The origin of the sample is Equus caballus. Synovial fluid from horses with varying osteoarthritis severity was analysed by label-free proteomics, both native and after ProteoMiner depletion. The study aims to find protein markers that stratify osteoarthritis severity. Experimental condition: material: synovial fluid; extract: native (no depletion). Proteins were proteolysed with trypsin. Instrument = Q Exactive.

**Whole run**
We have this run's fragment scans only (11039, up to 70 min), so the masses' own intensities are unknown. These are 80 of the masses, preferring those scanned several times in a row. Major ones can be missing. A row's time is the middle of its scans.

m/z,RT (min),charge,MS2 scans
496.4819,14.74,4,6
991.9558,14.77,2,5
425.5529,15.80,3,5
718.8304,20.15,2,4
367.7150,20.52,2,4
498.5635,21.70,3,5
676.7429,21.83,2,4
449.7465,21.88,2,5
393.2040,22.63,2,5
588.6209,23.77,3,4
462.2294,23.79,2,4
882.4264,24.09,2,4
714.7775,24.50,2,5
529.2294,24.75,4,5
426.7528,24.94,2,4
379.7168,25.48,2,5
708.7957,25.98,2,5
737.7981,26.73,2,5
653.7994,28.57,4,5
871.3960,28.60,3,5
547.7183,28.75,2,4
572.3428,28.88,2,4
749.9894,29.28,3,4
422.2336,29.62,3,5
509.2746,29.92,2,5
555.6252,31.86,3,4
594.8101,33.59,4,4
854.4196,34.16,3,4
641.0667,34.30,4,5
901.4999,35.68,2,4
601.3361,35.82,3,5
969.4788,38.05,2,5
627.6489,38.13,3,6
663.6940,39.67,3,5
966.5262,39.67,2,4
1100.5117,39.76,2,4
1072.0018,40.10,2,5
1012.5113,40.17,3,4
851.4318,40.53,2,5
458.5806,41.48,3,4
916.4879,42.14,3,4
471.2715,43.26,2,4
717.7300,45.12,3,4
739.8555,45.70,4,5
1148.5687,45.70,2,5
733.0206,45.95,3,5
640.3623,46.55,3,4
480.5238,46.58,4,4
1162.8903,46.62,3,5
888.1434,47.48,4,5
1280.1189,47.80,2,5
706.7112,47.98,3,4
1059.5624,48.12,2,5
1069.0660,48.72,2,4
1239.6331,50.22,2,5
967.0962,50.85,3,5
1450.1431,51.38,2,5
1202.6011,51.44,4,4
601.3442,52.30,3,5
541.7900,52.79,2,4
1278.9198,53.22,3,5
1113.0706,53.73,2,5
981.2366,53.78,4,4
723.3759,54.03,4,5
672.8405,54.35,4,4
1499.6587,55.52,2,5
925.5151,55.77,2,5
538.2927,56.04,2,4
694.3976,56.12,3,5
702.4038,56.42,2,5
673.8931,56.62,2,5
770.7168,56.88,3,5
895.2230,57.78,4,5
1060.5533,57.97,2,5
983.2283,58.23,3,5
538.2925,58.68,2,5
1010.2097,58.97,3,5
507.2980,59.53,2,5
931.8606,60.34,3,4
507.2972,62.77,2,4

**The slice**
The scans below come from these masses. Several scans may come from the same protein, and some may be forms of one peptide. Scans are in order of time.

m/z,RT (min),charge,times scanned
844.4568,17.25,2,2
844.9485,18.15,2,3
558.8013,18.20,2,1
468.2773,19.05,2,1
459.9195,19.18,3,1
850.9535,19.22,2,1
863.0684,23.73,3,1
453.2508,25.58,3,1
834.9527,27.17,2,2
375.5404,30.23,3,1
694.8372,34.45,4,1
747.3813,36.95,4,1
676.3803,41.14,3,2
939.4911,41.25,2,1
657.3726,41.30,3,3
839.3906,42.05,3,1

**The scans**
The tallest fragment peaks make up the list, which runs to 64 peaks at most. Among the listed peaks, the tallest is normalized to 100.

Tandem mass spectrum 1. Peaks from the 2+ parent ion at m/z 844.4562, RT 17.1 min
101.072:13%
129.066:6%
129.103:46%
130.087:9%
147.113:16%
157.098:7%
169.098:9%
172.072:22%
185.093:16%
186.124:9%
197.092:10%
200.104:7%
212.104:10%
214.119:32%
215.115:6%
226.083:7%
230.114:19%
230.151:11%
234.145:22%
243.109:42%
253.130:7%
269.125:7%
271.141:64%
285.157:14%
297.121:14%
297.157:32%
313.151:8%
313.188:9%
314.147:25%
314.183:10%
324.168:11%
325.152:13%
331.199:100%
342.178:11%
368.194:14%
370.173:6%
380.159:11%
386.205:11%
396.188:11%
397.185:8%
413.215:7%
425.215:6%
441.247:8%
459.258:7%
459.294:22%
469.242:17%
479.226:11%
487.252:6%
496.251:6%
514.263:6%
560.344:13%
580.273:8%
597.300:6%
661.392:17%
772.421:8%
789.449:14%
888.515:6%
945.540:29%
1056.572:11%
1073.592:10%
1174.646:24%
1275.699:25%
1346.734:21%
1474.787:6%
Call: VNGAATTQGVQTTKPSK, 99%
From: a variant or close relative of Immmunoglobulin lambda light chain variable region (IGL, A0A0A1E6F3)
Peak labels: imm Q 101.072; internal GA 129.066; y1-H2O 129.103; y1-NH3 130.087; y1 147.113; internal GV 157.098; internal NG 172.072; internal PS 185.093; a2 186.124; b2-NH3 197.092; internal GAA 200.104; internal TQ-H2O 212.104; b2 214.119; internal TQ 230.114; internal TK 230.151; y2 234.145; internal NGA 243.109; b3-H2O 253.130; b3 271.141; internal QGV 285.157; y3-H2O 313.188; internal NGAA 314.147; a4 314.183; b4-H2O 324.168; b4-NH3 325.152; y3 331.199; b4 342.178; internal TQGV 386.205; b5-NH3 396.188; b5 413.215; internal QTTK 459.258; y4 459.294; b6-H2O 496.251; b6 514.263; y5 560.344; b7-H2O 597.300; y6 661.392; y7-NH3 772.421; y7 789.449; y8 888.515; y9 945.540; y10-NH3 1056.572; y10 1073.592; y11 1174.646; y12 1275.699; y13 1346.734; y15 1474.787

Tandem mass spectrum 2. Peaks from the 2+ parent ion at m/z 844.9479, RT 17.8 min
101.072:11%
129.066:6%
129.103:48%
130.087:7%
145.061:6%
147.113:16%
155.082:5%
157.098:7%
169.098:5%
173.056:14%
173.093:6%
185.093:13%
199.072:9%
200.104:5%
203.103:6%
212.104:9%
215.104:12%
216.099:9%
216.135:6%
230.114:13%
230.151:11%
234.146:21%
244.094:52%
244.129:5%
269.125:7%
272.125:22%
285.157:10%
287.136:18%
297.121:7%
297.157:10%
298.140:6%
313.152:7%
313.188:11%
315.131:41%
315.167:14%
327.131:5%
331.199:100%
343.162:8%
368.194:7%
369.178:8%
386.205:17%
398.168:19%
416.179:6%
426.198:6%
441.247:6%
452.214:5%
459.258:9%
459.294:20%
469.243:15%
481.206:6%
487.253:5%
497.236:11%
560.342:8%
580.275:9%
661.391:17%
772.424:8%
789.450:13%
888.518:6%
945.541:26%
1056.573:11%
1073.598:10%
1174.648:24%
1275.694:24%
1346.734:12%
Relative to scan 1, the neutral mass is about 0.98 Da heavier. Shared peaks include that scan's y6, y7, y8, y9, y10, y11, y12 and y13. Shifted by that mass: that scan's b2 to 215.104, b3 to 272.125, b4 to 343.162.
Call: VN(deam)GAATTQGVQTTKPSK, 98%
From: a variant or close relative of Immmunoglobulin lambda light chain variable region (IGL, A0A0A1E6F3)
Peak labels: imm Q 101.072; internal GA 129.066; y1-H2O 129.103; y1-NH3 130.087; internal N(deam)G-CO 145.061; y1 147.113; internal AT-H2O 155.082; internal GV 157.098; internal N(deam)G 173.056; internal AT 173.093; internal PS 185.093; internal GAA 200.104; internal TT 203.103; internal TQ-H2O 212.104; b2 215.104; y2-H2O 216.135; internal TQ 230.114; internal TK 230.151; y2 234.146; internal N(deam)GA 244.094; a3 244.129; internal TQG-H2O 269.125; b3 272.125; internal QGV 285.157; internal TQG 287.136; y3-H2O 313.188; internal N(deam)GAA 315.131; a4 315.167; y3 331.199; b4 343.162; internal TQGV 386.205; internal QTTK 459.258; y4 459.294; b6-H2O 497.236; y5 560.342; y6 661.391; y7-NH3 772.424; y7 789.450; y8 888.518; y9 945.541; y10-NH3 1056.573; y10 1073.598; y11 1174.648; y12 1275.694; y13 1346.734

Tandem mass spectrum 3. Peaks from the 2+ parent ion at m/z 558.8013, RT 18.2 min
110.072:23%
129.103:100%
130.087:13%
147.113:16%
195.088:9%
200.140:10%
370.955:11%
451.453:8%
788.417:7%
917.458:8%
Call: KAEEAVNEVK, 90%; else AKEAQDDLVK, 5%
From: CBFA2/RUNX1 partner transcriptional co-repressor 3 (CBFA2T3, F6S777)
Peak labels, assuming the first: y1-H2O 129.103; y1-NH3 130.087; y1 147.113; b2 200.140; y7 788.417; y8 917.458

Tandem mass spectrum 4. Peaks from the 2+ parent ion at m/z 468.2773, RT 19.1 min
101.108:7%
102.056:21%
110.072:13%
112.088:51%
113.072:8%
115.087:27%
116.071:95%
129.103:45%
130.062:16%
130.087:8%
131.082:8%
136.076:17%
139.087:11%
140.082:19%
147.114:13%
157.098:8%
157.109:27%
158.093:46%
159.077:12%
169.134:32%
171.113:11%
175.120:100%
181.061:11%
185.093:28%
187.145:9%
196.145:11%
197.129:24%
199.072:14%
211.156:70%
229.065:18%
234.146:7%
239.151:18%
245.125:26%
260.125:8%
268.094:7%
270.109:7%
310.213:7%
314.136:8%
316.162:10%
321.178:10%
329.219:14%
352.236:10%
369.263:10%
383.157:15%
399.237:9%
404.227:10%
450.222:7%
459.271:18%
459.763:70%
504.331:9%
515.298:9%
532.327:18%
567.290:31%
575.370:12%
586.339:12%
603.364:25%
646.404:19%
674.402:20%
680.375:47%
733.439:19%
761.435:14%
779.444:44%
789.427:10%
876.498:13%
Call: none found

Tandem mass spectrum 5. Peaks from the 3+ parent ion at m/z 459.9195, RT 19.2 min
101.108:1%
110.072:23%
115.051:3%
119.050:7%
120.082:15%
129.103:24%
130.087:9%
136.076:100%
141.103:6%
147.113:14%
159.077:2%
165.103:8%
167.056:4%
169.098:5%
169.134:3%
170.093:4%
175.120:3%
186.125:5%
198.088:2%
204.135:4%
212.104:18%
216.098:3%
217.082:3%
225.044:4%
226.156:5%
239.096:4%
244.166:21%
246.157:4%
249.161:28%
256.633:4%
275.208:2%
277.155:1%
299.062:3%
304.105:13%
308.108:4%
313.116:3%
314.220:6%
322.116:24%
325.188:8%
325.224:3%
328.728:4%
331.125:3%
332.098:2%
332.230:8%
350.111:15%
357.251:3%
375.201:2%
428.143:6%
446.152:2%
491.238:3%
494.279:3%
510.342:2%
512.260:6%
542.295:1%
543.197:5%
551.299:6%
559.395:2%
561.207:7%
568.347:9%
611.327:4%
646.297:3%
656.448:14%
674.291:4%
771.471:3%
Call: YLGGTDDPVKK(cam)K, 70%
From: Carboxylic ester hydrolase (LOC100050685, A0A9L0SFT5) (or a close relative), if the peptide is right
Peak labels: imm K 101.108; y1-H2O 129.103; y1-NH3 130.087; imm Y 136.076; y1 147.113; internal GGT-H2O 198.088; internal GGT 216.098; a2 249.161; b2 277.155; y2-H2O 314.220; internal PVK 325.224; y5++ 328.728; internal GGTD 331.125; y2 332.230; y8++ 494.279; internal PVKK(cam) 510.342; y10-H2O++ 542.295; y10++ 551.299; y4 559.395; y5 656.448; y6 771.471

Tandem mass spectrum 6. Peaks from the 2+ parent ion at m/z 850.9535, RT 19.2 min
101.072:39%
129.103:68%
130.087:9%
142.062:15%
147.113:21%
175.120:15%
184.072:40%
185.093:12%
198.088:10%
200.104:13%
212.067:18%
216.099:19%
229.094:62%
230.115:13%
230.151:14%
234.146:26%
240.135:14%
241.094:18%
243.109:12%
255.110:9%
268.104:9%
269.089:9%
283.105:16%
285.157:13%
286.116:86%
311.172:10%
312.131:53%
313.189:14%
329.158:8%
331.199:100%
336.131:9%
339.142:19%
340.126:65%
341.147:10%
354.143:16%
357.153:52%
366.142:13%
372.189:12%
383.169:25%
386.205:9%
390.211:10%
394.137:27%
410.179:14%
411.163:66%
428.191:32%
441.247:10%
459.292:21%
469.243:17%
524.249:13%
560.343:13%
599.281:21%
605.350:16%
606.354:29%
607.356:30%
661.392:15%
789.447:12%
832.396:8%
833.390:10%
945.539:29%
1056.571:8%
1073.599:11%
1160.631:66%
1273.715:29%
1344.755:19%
Call: no confident match

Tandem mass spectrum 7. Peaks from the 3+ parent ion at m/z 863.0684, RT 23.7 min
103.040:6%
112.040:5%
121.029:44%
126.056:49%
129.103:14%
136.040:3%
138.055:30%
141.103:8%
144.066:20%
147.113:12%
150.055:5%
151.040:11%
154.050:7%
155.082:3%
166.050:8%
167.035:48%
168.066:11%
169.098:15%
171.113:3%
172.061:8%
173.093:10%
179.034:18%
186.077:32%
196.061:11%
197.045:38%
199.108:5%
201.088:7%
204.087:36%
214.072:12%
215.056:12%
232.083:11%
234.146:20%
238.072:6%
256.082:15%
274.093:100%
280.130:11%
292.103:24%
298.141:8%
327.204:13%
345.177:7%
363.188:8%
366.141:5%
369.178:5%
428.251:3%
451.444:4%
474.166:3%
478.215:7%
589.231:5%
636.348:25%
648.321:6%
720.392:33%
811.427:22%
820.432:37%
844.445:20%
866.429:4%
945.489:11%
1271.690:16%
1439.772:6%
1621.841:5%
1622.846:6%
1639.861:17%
Call: EAPAPTKTPVAVDESK with O-linked sugar of composition HexNAc1Hex1NeuAc2 (+947.323 Da) (unlocalised), 90%
From: ECRG4 augurin (A0A9L0SGK4)
Peak labels: y1-H2O 129.103; HexNAc fragment oxonium 138.055; internal AP-CO 141.103; HexNAc fragment oxonium 144.066; y1 147.113; HexNAc-2H2O oxonium 168.066; internal AP 169.098; internal VA 171.113; a2 173.093; HexNAc-H2O oxonium 186.077; internal PT 199.108; b2 201.088; HexNAc oxonium 204.087; y2 234.146; NeuAc-H2O oxonium 274.093; b3-H2O 280.130; NeuAc oxonium 292.103; b3 298.141; internal PTK 327.204; y3-H2O 345.177; y3 363.188; HexHexNAc oxonium 366.141; b4 369.178; internal PTKT 428.251; y4 478.215; y12++ 636.348; y6 648.321; y14++ 720.392; Y0++ 820.432; y8 844.445; y9 945.489; y12 1271.690; y14 1439.772; Y0 1639.861

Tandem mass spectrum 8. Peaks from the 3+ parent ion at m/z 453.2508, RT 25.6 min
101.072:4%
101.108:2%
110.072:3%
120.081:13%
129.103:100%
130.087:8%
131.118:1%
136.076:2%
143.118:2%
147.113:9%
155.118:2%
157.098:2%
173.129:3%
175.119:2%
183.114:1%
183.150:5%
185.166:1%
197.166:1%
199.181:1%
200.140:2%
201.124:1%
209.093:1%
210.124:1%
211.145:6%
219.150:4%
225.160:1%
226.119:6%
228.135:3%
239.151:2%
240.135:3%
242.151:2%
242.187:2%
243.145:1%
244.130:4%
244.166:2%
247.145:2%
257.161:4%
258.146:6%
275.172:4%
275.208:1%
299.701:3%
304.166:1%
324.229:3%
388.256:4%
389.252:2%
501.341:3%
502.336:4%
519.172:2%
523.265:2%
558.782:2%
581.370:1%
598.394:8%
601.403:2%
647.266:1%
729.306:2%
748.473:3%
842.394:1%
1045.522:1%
Call: KAITLAIGDGANDV, 75%
From: Phospholipid-transporting ATPase (ATP8B1, A0A9L0R9T4), if the peptide is right
Peak labels: a1 101.108; b2-NH3 183.114; b2 200.140; b6++ 299.701; b6-NH3 581.370; b6 598.394; y7 647.266; y11 1045.522

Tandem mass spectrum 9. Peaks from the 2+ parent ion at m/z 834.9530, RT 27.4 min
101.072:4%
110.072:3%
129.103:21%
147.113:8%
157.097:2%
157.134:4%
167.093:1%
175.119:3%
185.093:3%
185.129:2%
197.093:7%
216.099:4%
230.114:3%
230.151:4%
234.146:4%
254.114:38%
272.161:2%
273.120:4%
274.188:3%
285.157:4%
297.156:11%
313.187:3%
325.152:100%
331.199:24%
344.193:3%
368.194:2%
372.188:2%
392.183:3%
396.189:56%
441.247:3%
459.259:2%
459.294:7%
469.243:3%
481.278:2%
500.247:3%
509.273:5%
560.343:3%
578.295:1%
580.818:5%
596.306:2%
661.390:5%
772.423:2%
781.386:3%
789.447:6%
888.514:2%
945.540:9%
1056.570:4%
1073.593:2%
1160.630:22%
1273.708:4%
Call: VN(-nh3)GAAISQGVQTTKPSK, 75%
From: Immmunoglobulin lambda light chain variable region (IGL, A0A0A1E6F3), if the peptide is right
Peak labels: imm Q 101.072; y1-H2O 129.103; y1 147.113; internal GV 157.097; internal AI-CO 157.134; internal PS 185.093; internal AI 185.129; b2 197.093; internal SQ 216.099; internal QT 230.114; internal TK 230.151; y2 234.146; b3 254.114; internal AIS 272.161; internal SQG 273.120; internal QGV 285.157; a4 297.156; y3-H2O 313.187; b4 325.152; y3 331.199; a5 368.194; internal SQGV 372.188; b5 396.189; internal QTTK 459.259; y4 459.294; a6 481.278; b6 509.273; y5 560.343; b7-H2O 578.295; y11++ 580.818; b7 596.306; y6 661.390; y7-NH3 772.423; b9 781.386; y7 789.447; y8 888.514; y9 945.540; y10-NH3 1056.570; y10 1073.593; y11 1160.630; y12 1273.708

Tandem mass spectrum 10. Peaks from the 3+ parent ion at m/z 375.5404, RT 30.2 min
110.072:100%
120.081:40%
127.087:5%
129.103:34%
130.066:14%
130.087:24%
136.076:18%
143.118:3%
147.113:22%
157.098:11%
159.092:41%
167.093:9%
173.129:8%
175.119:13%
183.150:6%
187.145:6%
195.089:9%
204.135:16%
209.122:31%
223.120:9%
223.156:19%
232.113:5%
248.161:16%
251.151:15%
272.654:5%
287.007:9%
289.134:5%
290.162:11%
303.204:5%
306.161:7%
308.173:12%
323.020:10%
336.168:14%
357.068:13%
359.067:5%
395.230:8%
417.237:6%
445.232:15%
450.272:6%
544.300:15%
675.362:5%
Call: HIGHVWFTK, 99%
From: Lipocalin/cytosolic fatty-acid binding domain-containing protein (LOC100050100, A0A9L0RPN5)
Peak labels: imm H 110.072; imm F 120.081; y1-H2O 129.103; y1-NH3 130.087; y1 147.113; imm W 159.092; internal GH-CO 167.093; internal GH 195.089; b4++ 223.120; a2 223.156; y2 248.161; b2 251.151; b5++ 272.654; b3-H2O 290.162; b3 308.173; y3 395.230; a4 417.237; b4 445.232; b5 544.300

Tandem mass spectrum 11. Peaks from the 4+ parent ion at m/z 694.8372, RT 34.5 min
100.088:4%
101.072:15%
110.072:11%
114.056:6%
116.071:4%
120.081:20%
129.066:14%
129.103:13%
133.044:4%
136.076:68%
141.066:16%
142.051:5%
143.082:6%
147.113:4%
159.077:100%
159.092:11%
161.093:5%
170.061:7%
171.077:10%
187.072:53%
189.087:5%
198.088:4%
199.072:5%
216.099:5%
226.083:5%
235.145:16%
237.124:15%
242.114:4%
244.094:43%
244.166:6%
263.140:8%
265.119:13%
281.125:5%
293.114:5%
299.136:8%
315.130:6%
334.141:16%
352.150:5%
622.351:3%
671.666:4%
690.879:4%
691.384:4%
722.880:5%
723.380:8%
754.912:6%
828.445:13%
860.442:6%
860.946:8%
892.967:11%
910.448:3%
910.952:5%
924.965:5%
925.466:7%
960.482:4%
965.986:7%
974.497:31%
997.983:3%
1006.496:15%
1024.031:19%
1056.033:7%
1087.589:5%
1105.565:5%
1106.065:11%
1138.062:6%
Call: DAGASTYVYEFQHRPSFSSVM(ox)RPK, 90%
From: Carboxylic ester hydrolase (LOC100050685, A0A9L0SFT5)
Peak labels: imm Q 101.072; imm H 110.072; imm F 120.081; internal AG 129.066; y1-H2O 129.103; imm Y 136.076; y1 147.113; a2 159.077; internal ST-CO 161.093; internal ST-H2O 171.077; b2 187.072; internal ST 189.087; a3 216.099; b3-H2O 226.083; internal YV-CO 235.145; internal TY-CO 237.124; b3 244.094; y2 244.166; internal YV 263.140; internal TY 265.119; internal YE 293.114; b4 315.130; internal STY-H2O 334.141; internal STY 352.150; y12-CH4SO++ 690.879; y12-CH4SO++ 13C 691.384; y12++ 722.880; y12++ 13C 723.380; y14-CH4SO++ 828.445; y14++ 860.442; y14++ 13C 860.946; y15-CH4SO++ 892.967; y15++ 924.965; y15++ 13C 925.466; y16-CH4SO++ 974.497; y16-NH3++ 997.983; y16++ 1006.496; y17-CH4SO++ 1024.031; y17++ 1056.033; y10-CH4SO 1087.589

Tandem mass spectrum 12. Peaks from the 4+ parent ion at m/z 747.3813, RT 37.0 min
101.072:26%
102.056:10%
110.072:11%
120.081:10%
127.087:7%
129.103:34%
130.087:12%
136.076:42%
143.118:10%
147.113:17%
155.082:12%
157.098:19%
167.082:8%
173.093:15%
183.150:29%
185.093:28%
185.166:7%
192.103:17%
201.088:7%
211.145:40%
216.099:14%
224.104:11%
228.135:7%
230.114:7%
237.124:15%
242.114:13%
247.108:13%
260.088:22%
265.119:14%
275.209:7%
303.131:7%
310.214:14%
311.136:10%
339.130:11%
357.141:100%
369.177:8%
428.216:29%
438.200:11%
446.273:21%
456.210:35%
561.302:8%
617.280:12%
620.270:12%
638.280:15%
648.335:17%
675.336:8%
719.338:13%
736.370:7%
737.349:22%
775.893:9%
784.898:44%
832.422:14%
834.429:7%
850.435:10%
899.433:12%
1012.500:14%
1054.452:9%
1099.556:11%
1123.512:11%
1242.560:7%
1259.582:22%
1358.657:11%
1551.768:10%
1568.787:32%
Call: YTASSQVLLPSGDVPLVC(cam)TVNHSN(deam)GNKK, 98%
From: Ig mu chain C region (IGHM, A0A3Q2H908)
Peak labels: imm Q 101.072; imm H 110.072; y1-H2O 129.103; y1-NH3 130.087; imm Y 136.076; y1 147.113; internal TA-H2O 155.082; internal PS-CO 157.098; internal PS-H2O 167.082; internal TA 173.093; internal LP-CO 183.150; internal PS 185.093; internal LP 211.145; internal SQ 216.099; internal PSG-H2O 224.104; internal QV 228.135; a2 237.124; internal PSG 242.114; b2-H2O 247.108; internal SGD 260.088; b2 265.119; y2 275.209; internal SSQ 303.131; internal VPL 310.214; internal PSGD 357.141; internal GDVP 369.177; y4 446.273; internal PSGDV 456.210; y5 561.302; b6-H2O 620.270; b6 638.280; y6 648.335; y19+++ 675.336; b7-H2O 719.338; y13++ 736.370; b7 737.349; y14-H2O++ 775.893; y14++ 784.898; b8-H2O 832.422; y15++ 834.429; b8 850.435; y8 899.433; y19++ 1012.500; y10 1099.556; y11-NH3 1242.560; y11 1259.582; y12 1358.657; y14-NH3 1551.768; y14 1568.787

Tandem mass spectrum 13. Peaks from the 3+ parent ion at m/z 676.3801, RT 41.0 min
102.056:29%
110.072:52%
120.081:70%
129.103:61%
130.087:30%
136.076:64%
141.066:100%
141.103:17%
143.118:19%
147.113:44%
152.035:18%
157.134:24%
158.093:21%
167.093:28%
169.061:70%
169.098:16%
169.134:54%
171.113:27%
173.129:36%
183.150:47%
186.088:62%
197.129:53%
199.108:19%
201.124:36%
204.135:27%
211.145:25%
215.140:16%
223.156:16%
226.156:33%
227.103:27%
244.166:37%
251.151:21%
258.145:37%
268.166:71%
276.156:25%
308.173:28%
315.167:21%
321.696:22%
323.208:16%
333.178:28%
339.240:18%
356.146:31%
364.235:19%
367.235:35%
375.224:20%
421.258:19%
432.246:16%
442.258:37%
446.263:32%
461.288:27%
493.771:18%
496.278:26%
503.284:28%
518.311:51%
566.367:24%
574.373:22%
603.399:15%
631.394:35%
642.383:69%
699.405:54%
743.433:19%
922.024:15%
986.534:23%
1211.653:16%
Call: ANPILH(cam)IPEELTPVAVEK, 35%
From: Carboxylic ester hydrolase (LOC100050685, A0A9L0SFT5), if the peptide is right
Peak labels: imm E 102.056; imm H 110.072; y1-H2O 129.103; y1-NH3 130.087; y1 147.113; a2 158.093; b2-NH3 169.061; b2 186.088; y2-H2O 258.145; internal PVA 268.166; y2 276.156; y6++ 321.696; internal PEE 356.146; internal PVAV 367.235; y3 375.224; internal ILH(cam) 421.258; y4 446.263; internal PVAVE 496.278; internal PILH(cam) 518.311; internal PILH(cam)I 631.394; y6 642.383; y7 743.433; y11 1211.653

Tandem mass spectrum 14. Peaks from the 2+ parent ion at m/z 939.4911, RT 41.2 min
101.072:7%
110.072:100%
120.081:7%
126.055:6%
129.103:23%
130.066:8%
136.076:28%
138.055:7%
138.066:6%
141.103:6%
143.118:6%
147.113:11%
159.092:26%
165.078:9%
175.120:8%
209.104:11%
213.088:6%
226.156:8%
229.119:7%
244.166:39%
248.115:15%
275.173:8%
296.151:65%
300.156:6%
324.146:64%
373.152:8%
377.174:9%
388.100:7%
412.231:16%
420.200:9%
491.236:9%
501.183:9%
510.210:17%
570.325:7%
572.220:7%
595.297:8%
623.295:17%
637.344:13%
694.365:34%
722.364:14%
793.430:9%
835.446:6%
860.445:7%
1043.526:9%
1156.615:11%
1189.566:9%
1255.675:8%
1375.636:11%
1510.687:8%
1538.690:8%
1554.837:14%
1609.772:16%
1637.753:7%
Call: HWADLVLSYVGPQHAGK, 99%
From: Alpha-1-B glycoprotein (A1BG, F6VJR6)
Peak labels: imm Q 101.072; imm H 110.072; y1-H2O 129.103; imm Y 136.076; y1 147.113; imm W 159.092; internal HA 209.104; internal DL 229.119; y3 275.173; a2 296.151; internal ADL 300.156; b2 324.146; internal WAD 373.152; b3-H2O 377.174; y4 412.231; internal GPQH 420.200; internal PQHAG 491.236; b4 510.210; a5 595.297; b5 623.295; y6 637.344; y7 694.365; b6 722.364; y8 793.430; b7 835.446; y10 1043.526; y11 1156.615; y12 1255.675; y15 1554.837

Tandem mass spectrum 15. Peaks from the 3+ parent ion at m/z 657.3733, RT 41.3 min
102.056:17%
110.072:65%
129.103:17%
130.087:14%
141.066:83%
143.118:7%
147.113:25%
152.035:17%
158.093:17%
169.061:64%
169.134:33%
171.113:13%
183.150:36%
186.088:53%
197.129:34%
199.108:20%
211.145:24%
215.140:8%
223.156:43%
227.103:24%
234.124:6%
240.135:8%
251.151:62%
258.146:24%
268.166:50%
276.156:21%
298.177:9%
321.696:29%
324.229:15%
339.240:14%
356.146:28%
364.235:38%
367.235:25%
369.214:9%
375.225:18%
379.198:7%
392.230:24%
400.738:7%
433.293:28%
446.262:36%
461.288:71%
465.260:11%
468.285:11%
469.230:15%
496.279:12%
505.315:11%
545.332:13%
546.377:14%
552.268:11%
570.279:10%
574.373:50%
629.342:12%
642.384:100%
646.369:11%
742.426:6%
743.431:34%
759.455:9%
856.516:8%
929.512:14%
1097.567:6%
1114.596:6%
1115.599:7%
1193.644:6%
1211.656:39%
Call: ANPILHIPEELTPVAVEK, 99%
From: Carboxylic ester hydrolase (LOC100050685, A0A9L0SFT5)
Peak labels: imm E 102.056; imm H 110.072; y1-H2O 129.103; y1-NH3 130.087; internal VA-CO 143.118; y1 147.113; a2 158.093; b2-NH3 169.061; internal PV-CO 169.134; internal VA 171.113; internal PI-CO 183.150; b2 186.088; internal PV 197.129; internal TP 199.108; internal PI 211.145; internal LT 215.140; internal LH-CO 223.156; internal PE 227.103; internal LH 251.151; y2-H2O 258.146; internal PVA 268.166; y2 276.156; internal TPV 298.177; y6++ 321.696; internal PIL 324.229; internal PEE 356.146; internal ILH 364.235; internal PVAV 367.235; internal TPVA 369.214; y3 375.225; b4-NH3 379.198; y4 446.262; internal PILH 461.288; internal IPEE 469.230; internal PVAVE 496.279; y5 545.332; internal PEELT 570.279; internal PILHI 574.373; b6-NH3 629.342; y6 642.384; b6 646.369; b7-NH3 742.426; y7 743.431; b7 759.455; b10-NH3 1097.567; b10 1114.596; b10 13C 1115.599; y11-H2O 1193.644; y11 1211.656

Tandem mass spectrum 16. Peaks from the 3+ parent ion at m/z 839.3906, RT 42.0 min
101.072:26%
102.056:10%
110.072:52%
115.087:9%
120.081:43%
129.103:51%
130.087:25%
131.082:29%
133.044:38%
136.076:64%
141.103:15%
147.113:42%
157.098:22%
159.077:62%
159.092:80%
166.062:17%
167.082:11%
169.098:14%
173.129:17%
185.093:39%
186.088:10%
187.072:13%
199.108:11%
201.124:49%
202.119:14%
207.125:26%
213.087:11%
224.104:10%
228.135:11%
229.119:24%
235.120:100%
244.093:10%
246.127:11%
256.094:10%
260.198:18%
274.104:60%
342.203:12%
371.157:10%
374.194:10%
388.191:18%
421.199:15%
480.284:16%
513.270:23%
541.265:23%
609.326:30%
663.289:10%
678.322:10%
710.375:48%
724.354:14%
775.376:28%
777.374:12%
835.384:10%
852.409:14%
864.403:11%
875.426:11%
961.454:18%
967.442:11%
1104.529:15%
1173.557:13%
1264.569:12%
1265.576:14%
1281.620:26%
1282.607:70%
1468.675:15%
Call: TGDPSGEGLPHWPAFDQN(deam)EGYLK, 98%
From: Carboxylic ester hydrolase (LOC100050685, A0A9L0SFT5)
Peak labels: imm Q 101.072; imm E 102.056; imm H 110.072; imm F 120.081; y1-H2O 129.103; y1-NH3 130.087; a2 131.082; imm Y 136.076; internal PA-CO 141.103; y1 147.113; internal PS-CO 157.098; b2 159.077; imm W 159.092; internal PS-H2O 167.082; internal PA 169.098; internal PS 185.093; internal GE 187.072; internal PH-CO 207.125; internal DP 213.087; internal PH 235.120; internal DQ 244.093; b3-H2O 256.094; y2 260.198; b3 274.104; b4 371.157; internal PHW 421.199; y4 480.284; internal PSGEGL 541.265; y5 609.326; y6 724.354; y7-NH3 835.384; y7 852.409; y8 967.442; y11-NH3 1265.576; y11 1282.607; y12 1468.675

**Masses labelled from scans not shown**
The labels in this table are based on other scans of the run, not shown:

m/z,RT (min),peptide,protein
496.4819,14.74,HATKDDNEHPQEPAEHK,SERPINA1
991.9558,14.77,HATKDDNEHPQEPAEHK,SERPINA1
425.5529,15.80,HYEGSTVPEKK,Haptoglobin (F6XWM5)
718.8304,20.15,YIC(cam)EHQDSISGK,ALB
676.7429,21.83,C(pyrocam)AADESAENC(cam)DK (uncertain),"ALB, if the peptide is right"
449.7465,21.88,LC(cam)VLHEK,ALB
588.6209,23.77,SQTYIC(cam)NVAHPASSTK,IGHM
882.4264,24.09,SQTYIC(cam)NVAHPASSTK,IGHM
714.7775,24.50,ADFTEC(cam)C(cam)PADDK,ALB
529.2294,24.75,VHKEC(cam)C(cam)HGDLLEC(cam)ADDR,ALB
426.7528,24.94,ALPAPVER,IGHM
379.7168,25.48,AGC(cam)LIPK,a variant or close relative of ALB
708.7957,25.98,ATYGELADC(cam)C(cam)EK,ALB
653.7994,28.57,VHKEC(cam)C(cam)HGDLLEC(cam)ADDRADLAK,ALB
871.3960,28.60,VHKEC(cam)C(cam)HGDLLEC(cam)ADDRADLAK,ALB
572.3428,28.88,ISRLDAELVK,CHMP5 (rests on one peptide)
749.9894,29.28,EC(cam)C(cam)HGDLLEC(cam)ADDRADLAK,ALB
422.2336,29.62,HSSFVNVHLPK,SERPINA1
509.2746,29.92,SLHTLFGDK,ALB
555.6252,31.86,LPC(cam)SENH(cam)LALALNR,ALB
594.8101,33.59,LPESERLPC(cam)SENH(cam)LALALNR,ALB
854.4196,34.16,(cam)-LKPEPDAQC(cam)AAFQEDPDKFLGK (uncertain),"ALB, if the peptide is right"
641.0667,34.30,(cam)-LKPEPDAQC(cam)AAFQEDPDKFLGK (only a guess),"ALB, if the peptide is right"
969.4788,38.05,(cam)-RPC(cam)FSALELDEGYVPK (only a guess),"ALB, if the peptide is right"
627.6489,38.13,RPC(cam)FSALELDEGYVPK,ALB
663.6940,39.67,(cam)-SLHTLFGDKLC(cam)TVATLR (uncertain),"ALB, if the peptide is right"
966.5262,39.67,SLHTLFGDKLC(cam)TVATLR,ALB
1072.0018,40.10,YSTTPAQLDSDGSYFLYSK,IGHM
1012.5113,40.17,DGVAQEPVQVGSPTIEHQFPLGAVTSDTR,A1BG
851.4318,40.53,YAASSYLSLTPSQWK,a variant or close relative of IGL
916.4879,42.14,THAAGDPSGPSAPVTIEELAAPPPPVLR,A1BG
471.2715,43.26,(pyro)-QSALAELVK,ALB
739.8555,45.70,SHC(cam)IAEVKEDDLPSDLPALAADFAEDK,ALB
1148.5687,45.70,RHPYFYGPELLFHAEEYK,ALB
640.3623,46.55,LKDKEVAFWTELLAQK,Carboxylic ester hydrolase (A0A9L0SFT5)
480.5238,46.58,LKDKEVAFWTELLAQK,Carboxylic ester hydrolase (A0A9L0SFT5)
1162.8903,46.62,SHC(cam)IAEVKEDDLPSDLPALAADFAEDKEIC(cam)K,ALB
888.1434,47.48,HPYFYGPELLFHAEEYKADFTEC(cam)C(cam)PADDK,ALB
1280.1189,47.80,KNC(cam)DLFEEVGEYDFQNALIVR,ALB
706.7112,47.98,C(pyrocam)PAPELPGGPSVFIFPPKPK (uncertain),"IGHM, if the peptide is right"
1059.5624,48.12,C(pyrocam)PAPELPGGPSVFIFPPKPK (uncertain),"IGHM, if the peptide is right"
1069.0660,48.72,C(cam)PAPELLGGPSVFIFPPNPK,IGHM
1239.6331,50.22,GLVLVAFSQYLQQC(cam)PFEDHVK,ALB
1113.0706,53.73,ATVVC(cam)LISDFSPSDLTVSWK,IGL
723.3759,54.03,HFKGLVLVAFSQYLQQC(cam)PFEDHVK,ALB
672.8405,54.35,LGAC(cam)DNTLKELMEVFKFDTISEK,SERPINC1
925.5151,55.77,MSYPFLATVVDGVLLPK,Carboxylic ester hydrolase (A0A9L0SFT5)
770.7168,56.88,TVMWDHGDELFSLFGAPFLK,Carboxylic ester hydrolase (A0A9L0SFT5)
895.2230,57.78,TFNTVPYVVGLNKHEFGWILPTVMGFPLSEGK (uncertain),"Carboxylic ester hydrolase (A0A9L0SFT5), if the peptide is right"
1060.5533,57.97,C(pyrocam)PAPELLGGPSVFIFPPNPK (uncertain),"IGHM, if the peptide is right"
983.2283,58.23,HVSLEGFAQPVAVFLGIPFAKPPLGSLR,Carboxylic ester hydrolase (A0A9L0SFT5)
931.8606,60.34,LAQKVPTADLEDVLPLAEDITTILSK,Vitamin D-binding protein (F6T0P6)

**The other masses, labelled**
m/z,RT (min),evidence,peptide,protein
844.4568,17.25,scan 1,VNGAATTQGVQTTKPSK,a variant or close relative of IGL
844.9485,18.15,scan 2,VN(deam)GAATTQGVQTTKPSK,a variant or close relative of IGL
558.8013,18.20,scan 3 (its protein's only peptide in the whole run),KAEEAVNEVK,CBFA2T3 (rests on one peptide)
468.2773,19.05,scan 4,unknown,-
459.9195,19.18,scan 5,YLGGTDDPVKK(cam)K (uncertain),"Carboxylic ester hydrolase (A0A9L0SFT5) (or a close relative), if the peptide is right"
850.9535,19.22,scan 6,unknown,-
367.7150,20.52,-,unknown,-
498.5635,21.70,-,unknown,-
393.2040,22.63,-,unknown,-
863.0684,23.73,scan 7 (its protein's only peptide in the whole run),"EAPAPTKTPVAVDESK, carrying O-linked sugar of composition HexNAc1Hex1NeuAc2 (+947.323 Da) at an undetermined site",ECRG4 augurin (A0A9L0SGK4) (rests on one peptide)
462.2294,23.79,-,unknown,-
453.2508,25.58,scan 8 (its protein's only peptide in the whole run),KAITLAIGDGANDV (uncertain),"ATP8B1, if the peptide is right (rests on one peptide)"
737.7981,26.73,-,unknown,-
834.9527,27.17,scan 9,VN(-nh3)GAAISQGVQTTKPSK (uncertain),"IGL, if the peptide is right"
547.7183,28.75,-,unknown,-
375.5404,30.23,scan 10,HIGHVWFTK,Lipocalin/cytosolic fatty-acid binding domain-containing protein (A0A9L0RPN5)
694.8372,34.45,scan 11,DAGASTYVYEFQHRPSFSSVM(ox)RPK,Carboxylic ester hydrolase (A0A9L0SFT5)
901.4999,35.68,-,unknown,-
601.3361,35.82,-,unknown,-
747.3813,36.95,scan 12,YTASSQVLLPSGDVPLVC(cam)TVNHSN(deam)GNKK,IGHM
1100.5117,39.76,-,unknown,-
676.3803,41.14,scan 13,ANPILH(cam)IPEELTPVAVEK (only a guess),"Carboxylic ester hydrolase (A0A9L0SFT5), if the peptide is right"
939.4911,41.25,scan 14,HWADLVLSYVGPQHAGK,A1BG
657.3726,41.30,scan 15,ANPILHIPEELTPVAVEK,Carboxylic ester hydrolase (A0A9L0SFT5)
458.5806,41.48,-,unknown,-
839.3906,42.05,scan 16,TGDPSGEGLPHWPAFDQN(deam)EGYLK,Carboxylic ester hydrolase (A0A9L0SFT5)
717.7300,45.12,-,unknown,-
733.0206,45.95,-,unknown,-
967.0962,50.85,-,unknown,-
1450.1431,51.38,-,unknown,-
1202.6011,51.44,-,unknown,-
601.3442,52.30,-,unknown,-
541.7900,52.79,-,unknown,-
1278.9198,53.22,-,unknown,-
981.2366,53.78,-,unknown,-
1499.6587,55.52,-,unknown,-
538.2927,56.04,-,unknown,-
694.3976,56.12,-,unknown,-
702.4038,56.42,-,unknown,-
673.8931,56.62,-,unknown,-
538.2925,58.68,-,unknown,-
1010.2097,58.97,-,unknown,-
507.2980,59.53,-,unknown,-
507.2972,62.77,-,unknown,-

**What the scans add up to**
- Scans 11, 15 and 16: 3 peptides of Carboxylic ester hydrolase (LOC100050685, A0A9L0SFT5). These scans cover residues 371-388, 425-448 and 492-514 of its 550 residues. Scans 5 and 13 may belong here too.